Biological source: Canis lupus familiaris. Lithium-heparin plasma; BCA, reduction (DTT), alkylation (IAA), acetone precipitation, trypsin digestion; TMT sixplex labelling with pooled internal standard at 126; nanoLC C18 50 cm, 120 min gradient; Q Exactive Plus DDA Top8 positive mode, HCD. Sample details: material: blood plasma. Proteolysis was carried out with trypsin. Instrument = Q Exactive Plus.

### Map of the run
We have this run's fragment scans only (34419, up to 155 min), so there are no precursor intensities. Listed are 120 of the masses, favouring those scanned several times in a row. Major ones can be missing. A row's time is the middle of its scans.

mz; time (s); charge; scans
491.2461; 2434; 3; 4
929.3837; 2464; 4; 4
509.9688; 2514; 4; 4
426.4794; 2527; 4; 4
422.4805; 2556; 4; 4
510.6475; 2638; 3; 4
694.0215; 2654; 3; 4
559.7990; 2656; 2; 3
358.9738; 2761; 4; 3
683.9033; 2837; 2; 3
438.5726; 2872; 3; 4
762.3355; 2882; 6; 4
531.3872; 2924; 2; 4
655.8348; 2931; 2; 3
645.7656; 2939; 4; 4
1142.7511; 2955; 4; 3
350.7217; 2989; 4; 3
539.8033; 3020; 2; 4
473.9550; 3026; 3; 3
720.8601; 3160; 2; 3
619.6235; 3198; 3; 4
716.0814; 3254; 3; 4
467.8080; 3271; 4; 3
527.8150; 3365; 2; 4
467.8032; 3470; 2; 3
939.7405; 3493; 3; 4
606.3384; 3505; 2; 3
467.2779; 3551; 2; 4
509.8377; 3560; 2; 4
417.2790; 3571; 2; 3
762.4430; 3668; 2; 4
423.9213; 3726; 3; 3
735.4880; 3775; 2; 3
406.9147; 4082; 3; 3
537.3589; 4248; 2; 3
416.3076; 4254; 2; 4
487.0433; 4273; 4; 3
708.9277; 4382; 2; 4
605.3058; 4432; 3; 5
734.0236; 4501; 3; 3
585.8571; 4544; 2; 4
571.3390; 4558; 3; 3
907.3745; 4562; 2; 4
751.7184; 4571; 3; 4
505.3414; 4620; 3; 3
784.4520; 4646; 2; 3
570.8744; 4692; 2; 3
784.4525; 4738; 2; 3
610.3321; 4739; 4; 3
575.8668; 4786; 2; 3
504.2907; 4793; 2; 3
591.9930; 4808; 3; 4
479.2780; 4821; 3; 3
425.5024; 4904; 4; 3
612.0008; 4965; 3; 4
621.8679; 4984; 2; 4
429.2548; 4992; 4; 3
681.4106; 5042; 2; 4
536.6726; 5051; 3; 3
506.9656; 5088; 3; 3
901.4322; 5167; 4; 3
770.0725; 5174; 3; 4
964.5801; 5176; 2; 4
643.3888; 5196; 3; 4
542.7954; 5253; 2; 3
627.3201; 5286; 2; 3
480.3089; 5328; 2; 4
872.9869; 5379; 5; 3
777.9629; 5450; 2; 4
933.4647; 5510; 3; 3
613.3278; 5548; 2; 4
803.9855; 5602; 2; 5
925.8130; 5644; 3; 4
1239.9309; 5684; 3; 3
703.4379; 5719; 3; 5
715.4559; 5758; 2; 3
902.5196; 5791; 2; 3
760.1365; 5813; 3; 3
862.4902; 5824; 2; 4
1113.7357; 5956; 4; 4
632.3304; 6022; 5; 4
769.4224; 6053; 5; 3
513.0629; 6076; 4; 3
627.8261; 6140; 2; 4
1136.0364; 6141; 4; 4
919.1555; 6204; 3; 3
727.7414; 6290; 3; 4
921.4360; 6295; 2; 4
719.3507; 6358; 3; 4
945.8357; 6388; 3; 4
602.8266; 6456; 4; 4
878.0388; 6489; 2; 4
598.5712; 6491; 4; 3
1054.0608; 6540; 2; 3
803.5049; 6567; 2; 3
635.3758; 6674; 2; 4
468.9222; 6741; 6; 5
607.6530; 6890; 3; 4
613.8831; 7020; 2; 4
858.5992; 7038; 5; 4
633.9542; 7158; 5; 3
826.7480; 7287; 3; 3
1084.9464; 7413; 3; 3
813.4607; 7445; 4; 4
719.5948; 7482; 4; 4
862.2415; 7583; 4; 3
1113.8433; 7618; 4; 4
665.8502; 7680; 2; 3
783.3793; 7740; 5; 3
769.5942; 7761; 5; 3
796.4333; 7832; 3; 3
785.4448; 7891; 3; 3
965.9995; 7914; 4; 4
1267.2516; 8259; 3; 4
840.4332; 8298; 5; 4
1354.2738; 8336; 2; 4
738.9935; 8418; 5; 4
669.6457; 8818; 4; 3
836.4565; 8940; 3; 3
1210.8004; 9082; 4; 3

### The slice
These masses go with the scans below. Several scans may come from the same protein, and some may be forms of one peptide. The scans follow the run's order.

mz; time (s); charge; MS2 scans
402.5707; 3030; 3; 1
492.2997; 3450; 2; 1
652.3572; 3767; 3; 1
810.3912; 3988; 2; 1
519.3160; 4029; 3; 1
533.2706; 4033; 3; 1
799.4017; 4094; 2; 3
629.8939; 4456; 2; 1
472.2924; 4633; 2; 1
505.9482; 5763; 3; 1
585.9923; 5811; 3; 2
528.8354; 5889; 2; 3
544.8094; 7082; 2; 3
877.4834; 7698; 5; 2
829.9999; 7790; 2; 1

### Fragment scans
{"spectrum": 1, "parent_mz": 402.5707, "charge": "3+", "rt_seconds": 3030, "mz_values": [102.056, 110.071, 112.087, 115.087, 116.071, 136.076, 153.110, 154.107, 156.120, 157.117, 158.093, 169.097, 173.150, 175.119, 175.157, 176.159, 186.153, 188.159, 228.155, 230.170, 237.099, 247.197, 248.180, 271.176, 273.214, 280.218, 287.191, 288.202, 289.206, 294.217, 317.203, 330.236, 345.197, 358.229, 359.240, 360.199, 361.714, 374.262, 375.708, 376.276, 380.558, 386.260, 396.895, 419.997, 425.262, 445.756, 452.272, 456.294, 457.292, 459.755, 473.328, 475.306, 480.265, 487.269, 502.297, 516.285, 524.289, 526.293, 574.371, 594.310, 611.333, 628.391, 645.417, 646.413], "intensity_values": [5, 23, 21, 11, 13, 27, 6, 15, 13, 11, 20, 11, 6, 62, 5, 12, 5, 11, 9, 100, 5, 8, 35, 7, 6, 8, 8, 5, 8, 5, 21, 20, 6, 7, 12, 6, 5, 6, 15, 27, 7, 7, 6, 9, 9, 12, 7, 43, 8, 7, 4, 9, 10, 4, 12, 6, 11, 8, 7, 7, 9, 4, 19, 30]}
Fragment assignments: 175.119 -> y1; 288.202 -> y2; 359.240 -> y3; 456.294 -> y4; 317.203 -> b1; 480.265 -> b2; 594.310 -> b3; 375.708 -> b4++; 459.755 -> b6++; 158.093 -> y1-NH3; 271.176 -> y2-NH3; 289.206 -> a1; 452.272 -> a2; 396.895 -> prec-NH3+++; 112.087 -> Imm-R-NH3; 136.076 -> Imm-Y; 230.170 -> whole tag
Likeliest peptide: (tmt)-SYNRPALR (0.95)

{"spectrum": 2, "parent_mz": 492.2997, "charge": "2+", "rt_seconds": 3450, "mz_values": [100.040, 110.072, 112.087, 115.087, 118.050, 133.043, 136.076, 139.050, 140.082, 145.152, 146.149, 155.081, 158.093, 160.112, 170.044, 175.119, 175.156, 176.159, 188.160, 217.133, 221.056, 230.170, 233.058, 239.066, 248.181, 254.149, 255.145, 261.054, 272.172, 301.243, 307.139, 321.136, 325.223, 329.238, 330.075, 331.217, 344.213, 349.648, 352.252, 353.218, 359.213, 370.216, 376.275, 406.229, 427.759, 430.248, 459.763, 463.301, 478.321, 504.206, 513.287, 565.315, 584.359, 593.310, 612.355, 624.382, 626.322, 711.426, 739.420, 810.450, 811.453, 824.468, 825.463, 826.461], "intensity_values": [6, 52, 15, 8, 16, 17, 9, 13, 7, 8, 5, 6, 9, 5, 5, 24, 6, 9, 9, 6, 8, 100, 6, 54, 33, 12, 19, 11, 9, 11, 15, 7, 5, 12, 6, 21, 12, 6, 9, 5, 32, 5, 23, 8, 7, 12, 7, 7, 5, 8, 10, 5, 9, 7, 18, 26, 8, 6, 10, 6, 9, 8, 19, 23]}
Fragment assignments: 175.119 -> y1; 272.172 -> y2; 624.382 -> y6; 359.213 -> b1; 513.287 -> b3; 612.355 -> b4; 711.426 -> b5; 158.093 -> y1-NH3; 255.145 -> y2-NH3; 331.217 -> a1; 584.359 -> a4; 112.087 -> Imm-R-NH3; 230.170 -> whole tag
Likeliest peptide: (tmt)-EPGVVPR at M+1 (0.95)

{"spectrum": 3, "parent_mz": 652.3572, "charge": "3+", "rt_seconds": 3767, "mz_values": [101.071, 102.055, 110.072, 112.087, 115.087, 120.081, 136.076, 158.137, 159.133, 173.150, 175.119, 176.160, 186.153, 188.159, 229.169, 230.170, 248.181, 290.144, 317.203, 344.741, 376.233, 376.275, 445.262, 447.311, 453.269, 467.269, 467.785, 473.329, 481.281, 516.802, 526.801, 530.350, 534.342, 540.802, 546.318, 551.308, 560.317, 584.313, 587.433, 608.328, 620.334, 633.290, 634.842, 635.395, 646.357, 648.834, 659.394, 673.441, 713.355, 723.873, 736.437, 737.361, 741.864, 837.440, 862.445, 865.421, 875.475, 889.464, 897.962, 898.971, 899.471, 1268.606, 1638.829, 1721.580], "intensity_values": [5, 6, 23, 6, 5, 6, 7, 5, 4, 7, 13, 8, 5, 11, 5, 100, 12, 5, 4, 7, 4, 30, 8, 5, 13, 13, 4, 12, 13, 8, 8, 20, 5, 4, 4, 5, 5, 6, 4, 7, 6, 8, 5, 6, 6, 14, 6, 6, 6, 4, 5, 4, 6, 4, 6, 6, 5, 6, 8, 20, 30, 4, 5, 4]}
Fragment assignments: 376.275 -> y1; 473.329 -> y2; 530.350 -> y3; 659.394 -> y4; 875.475 -> y6; 587.433 -> b1; 467.269 -> b4++; 540.802 -> b5++; 584.313 -> b6++; 648.834 -> b7++; 713.355 -> b8++; 741.864 -> b9++; 646.357 -> prec-H2O+++; 102.055 -> Imm-E; 120.081 -> Imm-F; 230.170 -> whole tag
Likeliest peptide: (tmt)-K(tmt)EGC(cam)FSEEGPK(tmt) (0.99)

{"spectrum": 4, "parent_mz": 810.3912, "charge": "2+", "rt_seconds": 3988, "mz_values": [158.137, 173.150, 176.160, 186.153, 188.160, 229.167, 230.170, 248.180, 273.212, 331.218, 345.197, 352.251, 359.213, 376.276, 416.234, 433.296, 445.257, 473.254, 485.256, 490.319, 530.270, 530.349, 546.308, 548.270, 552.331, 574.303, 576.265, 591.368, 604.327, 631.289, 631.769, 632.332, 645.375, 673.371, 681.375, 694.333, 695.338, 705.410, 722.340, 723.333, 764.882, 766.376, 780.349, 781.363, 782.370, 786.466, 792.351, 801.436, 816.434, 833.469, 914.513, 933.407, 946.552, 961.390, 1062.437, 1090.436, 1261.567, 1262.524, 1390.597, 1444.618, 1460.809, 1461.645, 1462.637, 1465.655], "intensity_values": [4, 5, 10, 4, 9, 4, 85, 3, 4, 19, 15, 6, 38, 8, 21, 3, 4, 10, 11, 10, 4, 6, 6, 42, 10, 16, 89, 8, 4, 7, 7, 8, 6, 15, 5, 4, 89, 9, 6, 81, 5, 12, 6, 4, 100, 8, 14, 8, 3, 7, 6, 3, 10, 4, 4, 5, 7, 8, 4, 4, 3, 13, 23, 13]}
Fragment assignments: 376.276 -> y1; 530.349 -> y3; 681.375 -> y4; 1261.567 -> y9; 631.289 -> y9++; 359.213 -> b1; 416.234 -> b2; 576.265 -> b3; 723.333 -> b4; 1090.436 -> b7; 792.351 -> b5-H2O; 331.218 -> a1; 548.270 -> a3; 695.338 -> a4; 1062.437 -> a7; 230.170 -> whole tag
Likeliest peptide: (tmt)-EGC(cam)FSEEGPK(tmt) plus a sodium ion in place of a proton (+21.982 Da), site not determined (0.90)

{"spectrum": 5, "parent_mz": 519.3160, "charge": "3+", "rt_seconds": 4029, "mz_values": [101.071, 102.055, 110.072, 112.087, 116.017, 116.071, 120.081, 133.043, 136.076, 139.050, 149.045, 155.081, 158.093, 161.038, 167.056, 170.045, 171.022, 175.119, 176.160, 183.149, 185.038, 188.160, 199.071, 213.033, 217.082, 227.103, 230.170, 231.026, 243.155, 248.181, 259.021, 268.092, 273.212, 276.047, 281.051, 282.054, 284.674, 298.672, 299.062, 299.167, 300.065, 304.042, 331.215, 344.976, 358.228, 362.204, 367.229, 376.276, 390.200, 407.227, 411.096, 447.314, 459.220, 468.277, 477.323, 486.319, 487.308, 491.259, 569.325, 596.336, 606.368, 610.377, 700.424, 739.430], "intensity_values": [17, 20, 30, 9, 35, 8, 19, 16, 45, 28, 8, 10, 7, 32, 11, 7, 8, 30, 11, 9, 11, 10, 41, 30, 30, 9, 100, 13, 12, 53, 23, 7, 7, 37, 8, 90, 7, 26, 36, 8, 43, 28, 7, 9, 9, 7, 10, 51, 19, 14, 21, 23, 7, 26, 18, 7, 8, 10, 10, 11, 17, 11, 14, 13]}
Fragment assignments: 376.276 -> y1; 477.323 -> y2; 606.368 -> y3; 367.229 -> b1; 468.277 -> b2; 569.325 -> b3; 739.430 -> b5; 102.055 -> Imm-E; 110.072 -> Imm-H; 230.170 -> whole tag
Likeliest peptide: (tmt)-HTTLGPLETK(tmt) at M+1 (0.85) / other (0.15)

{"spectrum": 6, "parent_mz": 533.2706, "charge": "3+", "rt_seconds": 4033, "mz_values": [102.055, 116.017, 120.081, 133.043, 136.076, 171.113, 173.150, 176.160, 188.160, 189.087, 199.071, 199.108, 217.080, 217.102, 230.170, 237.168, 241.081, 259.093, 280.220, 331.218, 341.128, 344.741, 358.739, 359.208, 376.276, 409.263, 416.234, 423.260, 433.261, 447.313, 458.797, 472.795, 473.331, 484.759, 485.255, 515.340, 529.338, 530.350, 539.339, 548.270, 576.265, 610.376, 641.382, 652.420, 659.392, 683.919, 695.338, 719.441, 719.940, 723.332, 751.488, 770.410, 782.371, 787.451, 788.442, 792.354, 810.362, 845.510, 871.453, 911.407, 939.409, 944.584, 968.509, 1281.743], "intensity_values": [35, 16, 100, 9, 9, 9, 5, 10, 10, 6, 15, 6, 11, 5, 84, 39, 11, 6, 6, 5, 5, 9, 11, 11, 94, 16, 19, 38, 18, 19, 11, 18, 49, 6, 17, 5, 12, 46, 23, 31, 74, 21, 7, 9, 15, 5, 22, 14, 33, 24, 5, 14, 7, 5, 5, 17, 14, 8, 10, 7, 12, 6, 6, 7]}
Relative to scan 4, this peptide measures about 21.98 Da lighter. The peaks in common include that scan's b2, b3, b4, y1 and y3. Shifted by that mass: that scan's y4 to 659.392.
Fragment assignments: 376.276 -> y1; 473.331 -> y2; 237.168 -> y2++; 530.350 -> y3; 659.392 -> y4; 788.442 -> y5; 416.234 -> b2; 576.265 -> b3; 723.332 -> b4; 810.362 -> b5; 939.409 -> b6; 641.382 -> y4-H2O; 792.354 -> b5-H2O; 331.218 -> a1; 548.270 -> a3; 695.338 -> a4; 782.371 -> a5; 911.407 -> a6; 189.087 -> int(SE-CO); 199.071 -> int(SE-H2O); 217.080 -> int(SE); 241.081 -> int(EE-H2O); 259.093 -> int(EE); 102.055 -> Imm-E; 120.081 -> Imm-F; 133.043 -> Imm-C(cam); 230.170 -> whole tag
Likeliest peptide: (tmt)-EGC(cam)FSEEGPK(tmt) (0.99)
Another precursor seems to contribute: (tmt)-K(tmt)EEVIYK(tmt) (3+), giving 539.339 -> y2; 652.420 -> y3; 751.488 -> y4; 845.510 -> b3; 944.584 -> b4

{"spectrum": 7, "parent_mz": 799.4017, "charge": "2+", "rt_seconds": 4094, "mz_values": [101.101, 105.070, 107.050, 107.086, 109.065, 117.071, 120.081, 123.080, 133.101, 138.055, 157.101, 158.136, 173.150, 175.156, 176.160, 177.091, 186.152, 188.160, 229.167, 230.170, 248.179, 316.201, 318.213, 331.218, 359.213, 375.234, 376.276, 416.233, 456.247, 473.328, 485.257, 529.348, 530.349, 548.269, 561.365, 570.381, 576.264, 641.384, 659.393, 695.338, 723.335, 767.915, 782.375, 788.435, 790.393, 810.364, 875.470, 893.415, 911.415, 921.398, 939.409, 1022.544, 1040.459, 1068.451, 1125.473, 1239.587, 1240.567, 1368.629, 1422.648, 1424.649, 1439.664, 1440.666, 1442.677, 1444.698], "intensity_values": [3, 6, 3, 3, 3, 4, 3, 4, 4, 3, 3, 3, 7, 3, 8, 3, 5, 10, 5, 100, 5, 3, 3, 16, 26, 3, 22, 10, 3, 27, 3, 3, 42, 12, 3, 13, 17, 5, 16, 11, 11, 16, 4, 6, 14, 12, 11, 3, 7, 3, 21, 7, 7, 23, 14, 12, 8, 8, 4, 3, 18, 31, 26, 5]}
The same neutral mass as scan 6, in a different charge state. Shared peaks include scan 6's b4, b5, b6, y1, y2, y3, y4 and y5.
Fragment assignments: 376.276 -> y1; 473.328 -> y2; 530.349 -> y3; 659.393 -> y4; 788.435 -> y5; 875.470 -> y6; 1022.544 -> y7; 1239.587 -> y9; 359.213 -> b1; 416.233 -> b2; 576.264 -> b3; 723.335 -> b4; 810.364 -> b5; 939.409 -> b6; 1068.451 -> b7; 1125.473 -> b8; 641.384 -> y4-H2O; 921.398 -> b6-H2O; 331.218 -> a1; 548.269 -> a3; 695.338 -> a4; 782.375 -> a5; 911.415 -> a6; 1040.459 -> a7; 790.393 -> prec-H2O++; 120.081 -> Imm-F; 230.170 -> whole tag
Likeliest peptide: (tmt)-EGC(cam)FSEEGPK(tmt) (0.99)

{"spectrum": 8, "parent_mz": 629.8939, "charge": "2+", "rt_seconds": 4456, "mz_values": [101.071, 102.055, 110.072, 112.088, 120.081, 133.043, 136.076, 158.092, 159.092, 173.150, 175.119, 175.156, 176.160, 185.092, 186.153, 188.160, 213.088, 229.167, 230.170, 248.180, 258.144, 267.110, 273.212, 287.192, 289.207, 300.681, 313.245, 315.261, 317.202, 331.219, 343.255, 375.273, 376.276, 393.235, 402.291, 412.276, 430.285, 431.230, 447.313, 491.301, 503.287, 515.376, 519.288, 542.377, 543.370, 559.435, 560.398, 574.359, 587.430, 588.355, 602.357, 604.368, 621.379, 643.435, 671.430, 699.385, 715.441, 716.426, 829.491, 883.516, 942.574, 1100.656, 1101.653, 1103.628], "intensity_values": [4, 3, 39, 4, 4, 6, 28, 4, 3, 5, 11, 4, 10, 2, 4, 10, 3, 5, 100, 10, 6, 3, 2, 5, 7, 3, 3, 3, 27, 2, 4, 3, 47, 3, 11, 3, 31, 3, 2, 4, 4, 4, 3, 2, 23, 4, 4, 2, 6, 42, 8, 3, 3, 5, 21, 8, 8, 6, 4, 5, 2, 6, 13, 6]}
Fragment assignments: 376.276 -> y1; 491.301 -> y2; 588.355 -> y3; 829.491 -> y5; 942.574 -> y6; 317.202 -> b1; 430.285 -> b2; 543.370 -> b3; 671.430 -> b4; 883.516 -> b6; 699.385 -> y4-NH3; 412.276 -> b2-H2O; 289.207 -> a1; 402.291 -> a2; 515.376 -> a3; 643.435 -> a4; 621.379 -> prec-NH3++; 101.071 -> Imm-Q; 230.170 -> whole tag
Likeliest peptide: (tmt)-SLLQPDK(tmt) (0.99)

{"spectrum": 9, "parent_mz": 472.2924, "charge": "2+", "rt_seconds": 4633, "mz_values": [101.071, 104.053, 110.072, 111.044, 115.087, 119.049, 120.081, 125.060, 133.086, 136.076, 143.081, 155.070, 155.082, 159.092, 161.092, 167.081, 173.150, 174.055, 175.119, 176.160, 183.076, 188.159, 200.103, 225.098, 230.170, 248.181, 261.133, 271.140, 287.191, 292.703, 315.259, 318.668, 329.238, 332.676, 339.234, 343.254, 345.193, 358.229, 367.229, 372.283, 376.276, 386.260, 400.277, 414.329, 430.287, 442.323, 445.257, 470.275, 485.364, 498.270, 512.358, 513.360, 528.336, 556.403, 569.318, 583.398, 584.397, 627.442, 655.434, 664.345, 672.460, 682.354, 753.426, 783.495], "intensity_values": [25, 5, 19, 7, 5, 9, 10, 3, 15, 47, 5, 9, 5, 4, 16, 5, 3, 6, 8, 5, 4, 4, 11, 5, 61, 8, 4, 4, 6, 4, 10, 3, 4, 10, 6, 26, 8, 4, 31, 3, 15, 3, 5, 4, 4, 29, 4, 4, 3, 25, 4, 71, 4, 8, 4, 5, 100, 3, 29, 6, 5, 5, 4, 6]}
Fragment assignments: 161.092 -> y2; 343.254 -> b1; 442.323 -> b2; 513.360 -> b3; 584.397 -> b4; 655.434 -> b5; 783.495 -> b6; 143.081 -> y2-H2O; 271.140 -> y3-H2O; 315.259 -> a1; 414.329 -> a2; 485.364 -> a3; 556.403 -> a4; 627.442 -> a5; 101.071 -> Imm-Q; 230.170 -> whole tag
Likeliest peptide: (tmt)-LVAAAQAA (0.98)

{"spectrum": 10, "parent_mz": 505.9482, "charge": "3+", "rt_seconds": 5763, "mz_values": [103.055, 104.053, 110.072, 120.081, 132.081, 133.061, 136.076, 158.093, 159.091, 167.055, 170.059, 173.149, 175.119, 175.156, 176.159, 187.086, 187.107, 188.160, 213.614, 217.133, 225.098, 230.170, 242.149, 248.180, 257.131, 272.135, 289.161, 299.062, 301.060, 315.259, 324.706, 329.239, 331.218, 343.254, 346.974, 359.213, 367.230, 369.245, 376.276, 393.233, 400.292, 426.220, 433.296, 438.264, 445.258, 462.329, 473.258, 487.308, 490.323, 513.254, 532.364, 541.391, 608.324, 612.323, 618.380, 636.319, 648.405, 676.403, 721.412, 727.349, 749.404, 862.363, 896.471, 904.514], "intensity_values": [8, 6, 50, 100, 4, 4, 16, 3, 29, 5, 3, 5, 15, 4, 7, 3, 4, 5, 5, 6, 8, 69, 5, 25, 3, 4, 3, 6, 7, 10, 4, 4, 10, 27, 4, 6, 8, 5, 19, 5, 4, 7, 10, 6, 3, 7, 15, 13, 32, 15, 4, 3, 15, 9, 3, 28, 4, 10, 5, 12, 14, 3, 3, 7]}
Fragment assignments: 175.119 -> y1; 289.161 -> y2; 426.220 -> y3; 213.614 -> y3++; 513.254 -> y4; 257.131 -> y4++; 612.323 -> y5; 727.349 -> y6; 343.254 -> b1; 490.323 -> b2; 676.403 -> b3; 904.514 -> b5; 158.093 -> y1-NH3; 272.135 -> y2-NH3; 315.259 -> a1; 462.329 -> a2; 648.405 -> a3; 187.107 -> int(VS); 225.098 -> int(SH); 110.072 -> Imm-H; 120.081 -> Imm-F; 159.091 -> Imm-W; 230.170 -> whole tag
Likeliest peptide: (tmt)-LFWLDVSHNR (0.99)

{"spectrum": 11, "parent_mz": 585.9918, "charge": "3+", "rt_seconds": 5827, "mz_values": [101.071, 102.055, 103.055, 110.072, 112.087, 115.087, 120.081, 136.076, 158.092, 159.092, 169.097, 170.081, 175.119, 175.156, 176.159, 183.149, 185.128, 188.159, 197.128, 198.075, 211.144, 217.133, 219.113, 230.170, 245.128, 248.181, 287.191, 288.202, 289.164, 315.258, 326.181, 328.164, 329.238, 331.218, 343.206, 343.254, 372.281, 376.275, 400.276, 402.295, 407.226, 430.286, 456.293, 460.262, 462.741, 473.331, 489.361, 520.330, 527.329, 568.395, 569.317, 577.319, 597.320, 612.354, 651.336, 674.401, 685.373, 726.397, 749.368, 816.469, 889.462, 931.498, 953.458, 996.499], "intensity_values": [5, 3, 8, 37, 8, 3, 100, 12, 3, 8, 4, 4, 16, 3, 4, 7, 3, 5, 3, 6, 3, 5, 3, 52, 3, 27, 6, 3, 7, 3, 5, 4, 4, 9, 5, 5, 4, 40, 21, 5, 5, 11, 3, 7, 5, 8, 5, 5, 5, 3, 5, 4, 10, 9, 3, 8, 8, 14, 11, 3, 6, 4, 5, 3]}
Fragment assignments: 175.119 -> y1; 343.206 -> y3; 456.293 -> y4; 527.329 -> y5; 674.401 -> y6; 816.469 -> y8; 931.498 -> y9; 287.191 -> b1; 400.276 -> b2; 612.354 -> b4; 726.397 -> b5; 158.092 -> y1-NH3; 326.181 -> y3-NH3; 372.281 -> a2; 112.087 -> Imm-R-NH3; 120.081 -> Imm-F; 230.170 -> whole tag
Likeliest peptide: (tmt)-GIPDNVDAAFALPAR (0.99)

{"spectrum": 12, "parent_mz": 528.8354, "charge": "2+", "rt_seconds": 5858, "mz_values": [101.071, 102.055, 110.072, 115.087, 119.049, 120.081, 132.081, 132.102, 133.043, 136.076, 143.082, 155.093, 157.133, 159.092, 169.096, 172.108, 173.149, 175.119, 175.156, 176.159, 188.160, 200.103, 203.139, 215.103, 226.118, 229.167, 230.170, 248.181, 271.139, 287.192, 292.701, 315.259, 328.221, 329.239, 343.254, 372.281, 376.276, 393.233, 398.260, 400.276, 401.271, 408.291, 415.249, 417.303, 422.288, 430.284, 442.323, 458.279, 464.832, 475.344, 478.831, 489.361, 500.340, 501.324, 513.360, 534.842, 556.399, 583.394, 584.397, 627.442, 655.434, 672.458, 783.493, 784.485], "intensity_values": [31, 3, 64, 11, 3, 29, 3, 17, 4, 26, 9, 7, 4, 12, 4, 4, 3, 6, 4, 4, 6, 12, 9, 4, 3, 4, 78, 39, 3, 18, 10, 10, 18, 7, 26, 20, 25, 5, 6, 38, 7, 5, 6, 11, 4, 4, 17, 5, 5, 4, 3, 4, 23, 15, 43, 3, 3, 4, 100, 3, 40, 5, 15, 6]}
Against scan 9, this peptide measures about 113.09 Da heavier. The peaks in common include scan 9's b1, b2, b3, b4, b5 and b6.
Fragment assignments: 132.102 -> y1; 203.139 -> y2; 343.254 -> b1; 442.323 -> b2; 513.360 -> b3; 584.397 -> b4; 655.434 -> b5; 783.493 -> b6; 315.259 -> a1; 556.399 -> a4; 627.442 -> a5; 271.139 -> int(AAQ); 101.071 -> Imm-Q; 230.170 -> whole tag
Likeliest peptide: (tmt)-LVAAAQAAL (0.99)

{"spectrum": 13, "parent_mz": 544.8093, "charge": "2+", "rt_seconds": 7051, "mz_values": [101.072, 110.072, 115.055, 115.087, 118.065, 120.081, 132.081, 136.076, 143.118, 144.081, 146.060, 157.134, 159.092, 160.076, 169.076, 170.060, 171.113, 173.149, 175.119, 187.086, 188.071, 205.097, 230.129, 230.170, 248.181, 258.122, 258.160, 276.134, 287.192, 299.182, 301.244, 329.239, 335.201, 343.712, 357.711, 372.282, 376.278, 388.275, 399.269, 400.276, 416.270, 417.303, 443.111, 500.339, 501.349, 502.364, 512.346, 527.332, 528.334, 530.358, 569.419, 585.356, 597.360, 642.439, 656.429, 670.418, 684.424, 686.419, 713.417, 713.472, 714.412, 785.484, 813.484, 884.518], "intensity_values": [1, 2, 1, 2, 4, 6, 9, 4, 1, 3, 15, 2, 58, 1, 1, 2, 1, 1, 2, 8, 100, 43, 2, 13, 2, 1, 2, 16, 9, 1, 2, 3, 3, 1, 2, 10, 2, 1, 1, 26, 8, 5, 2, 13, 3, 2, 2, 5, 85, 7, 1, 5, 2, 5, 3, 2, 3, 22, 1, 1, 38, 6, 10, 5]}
Fragment assignments: no assignments
Likeliest peptide: not identified

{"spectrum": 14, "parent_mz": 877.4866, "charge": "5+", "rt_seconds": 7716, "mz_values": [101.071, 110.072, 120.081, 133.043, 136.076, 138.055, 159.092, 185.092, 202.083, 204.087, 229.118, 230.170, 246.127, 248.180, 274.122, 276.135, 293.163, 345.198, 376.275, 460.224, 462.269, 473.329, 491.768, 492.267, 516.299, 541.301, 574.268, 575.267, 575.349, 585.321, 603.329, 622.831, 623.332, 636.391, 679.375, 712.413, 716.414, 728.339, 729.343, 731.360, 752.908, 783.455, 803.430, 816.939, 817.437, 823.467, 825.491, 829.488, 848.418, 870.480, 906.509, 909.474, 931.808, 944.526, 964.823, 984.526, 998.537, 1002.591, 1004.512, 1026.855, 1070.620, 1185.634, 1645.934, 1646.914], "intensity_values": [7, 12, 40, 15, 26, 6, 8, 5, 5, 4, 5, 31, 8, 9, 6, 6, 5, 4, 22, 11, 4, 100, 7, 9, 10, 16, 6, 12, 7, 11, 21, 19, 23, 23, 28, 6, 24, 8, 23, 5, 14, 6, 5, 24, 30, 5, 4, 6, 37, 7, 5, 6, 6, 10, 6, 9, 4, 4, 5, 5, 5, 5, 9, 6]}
Fragment assignments: 603.329 -> y5; 817.437 -> y7; 870.480 -> b12++; 585.321 -> y5-H2O; 293.163 -> y5-H2O++; 716.414 -> y12-H2O++; 101.071 -> Imm-Q; 110.072 -> Imm-H; 120.081 -> Imm-F; 136.076 -> Imm-Y; 159.092 -> Imm-W; 230.170 -> whole tag
Likeliest peptide: (tmt)-LFWLDVSHNRLEALPDGELAELGQLRYLSLTNNSLR at M+1 (0.50) / (tmt)-AITQELPGLLGSLGLGK(tmt)NPGALNC(cam)DK(tmt)TGC(cam)GETPK(tmt) (0.10) / other (0.40)

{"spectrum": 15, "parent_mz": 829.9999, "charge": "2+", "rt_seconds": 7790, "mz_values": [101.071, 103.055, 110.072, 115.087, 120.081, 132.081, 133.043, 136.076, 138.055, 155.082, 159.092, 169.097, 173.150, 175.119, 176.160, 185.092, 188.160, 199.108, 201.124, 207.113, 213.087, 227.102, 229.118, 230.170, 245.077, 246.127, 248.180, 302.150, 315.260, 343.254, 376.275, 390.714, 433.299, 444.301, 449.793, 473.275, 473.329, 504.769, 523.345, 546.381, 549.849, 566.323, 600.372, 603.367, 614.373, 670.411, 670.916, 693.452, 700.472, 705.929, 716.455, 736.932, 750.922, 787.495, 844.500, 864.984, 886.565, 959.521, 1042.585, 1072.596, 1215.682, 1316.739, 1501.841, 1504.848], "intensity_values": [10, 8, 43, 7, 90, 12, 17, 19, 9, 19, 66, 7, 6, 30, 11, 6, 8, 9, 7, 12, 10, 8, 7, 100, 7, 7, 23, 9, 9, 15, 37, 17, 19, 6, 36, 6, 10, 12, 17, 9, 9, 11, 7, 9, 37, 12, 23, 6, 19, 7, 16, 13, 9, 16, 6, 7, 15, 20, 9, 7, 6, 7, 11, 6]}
Fragment assignments: 175.119 -> y1; 700.472 -> y6; 1215.682 -> y11; 1316.739 -> y12; 343.254 -> b1; 444.301 -> b2; 844.500 -> b6; 959.521 -> b7; 1072.596 -> b8; 315.260 -> a1; 230.170 -> whole tag
Likeliest peptide: (tmt)-LTTAVEDIISLVR (0.90)

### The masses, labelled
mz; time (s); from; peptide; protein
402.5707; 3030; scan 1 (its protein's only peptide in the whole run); (tmt)-SYNRPALR; Coagulation factor V (A0A8C0PAQ0) (rests on one peptide)
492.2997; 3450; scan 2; (tmt)-EPGVVPR at M+1; Insulin-like growth factor-binding protein complex acid labile subunit (A0A8C0Q5Q6)
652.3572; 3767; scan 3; (tmt)-K(tmt)EGC(cam)FSEEGPK(tmt); ALB
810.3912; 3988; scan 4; (tmt)-EGC(cam)FSEEGPK(tmt) plus a sodium ion in place of a proton (+21.982 Da), site not determined; ALB
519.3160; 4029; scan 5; (tmt)-HTTLGPLETK(tmt) at M+1; MACPF domain-containing protein (A0A8C0RAW4)
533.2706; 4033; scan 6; (tmt)-EGC(cam)FSEEGPK(tmt); ALB
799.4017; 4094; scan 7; (tmt)-EGC(cam)FSEEGPK(tmt); ALB
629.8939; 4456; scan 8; (tmt)-SLLQPDK(tmt); MACPF domain-containing protein (A0A8C0RAW4)
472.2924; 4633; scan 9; (tmt)-LVAAAQAA; ALB
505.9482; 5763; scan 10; (tmt)-LFWLDVSHNR; Insulin-like growth factor-binding protein complex acid labile subunit (A0A8C0Q5Q6)
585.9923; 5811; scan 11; (tmt)-GIPDNVDAAFALPAR; VTN
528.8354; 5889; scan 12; (tmt)-LVAAAQAAL; ALB
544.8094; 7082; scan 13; unlabelled; -
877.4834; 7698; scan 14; (tmt)-LFWLDVSHNRLEALPDGELAELGQLRYLSLTNNSLR at M+1 (uncertain); Insulin-like growth factor-binding protein complex acid labile subunit (A0A8C0Q5Q6), if the peptide is right
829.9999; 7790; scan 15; (tmt)-LTTAVEDIISLVR; MACPF domain-containing protein (A0A8C0RAW4)

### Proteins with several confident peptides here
- Scans 2 and 10: 2 peptides of Insulin-like growth factor-binding protein complex acid labile subunit (A0A8C0Q5Q6). These scans cover residues 560-569 and 630-636 of its 681 residues. Scan 14 may belong here too.
- Scans 3, 4, 6, 7, 9 and 12: 4 peptides of Albumin (ALB, P49822). These scans cover residues 588-607 of its 608 residues.
- Scans 5, 8 and 15: 3 peptides of MACPF domain-containing protein (A0A8C0RAW4). These scans cover residues 65-71, 417-429 and 475-484 of its 589 residues.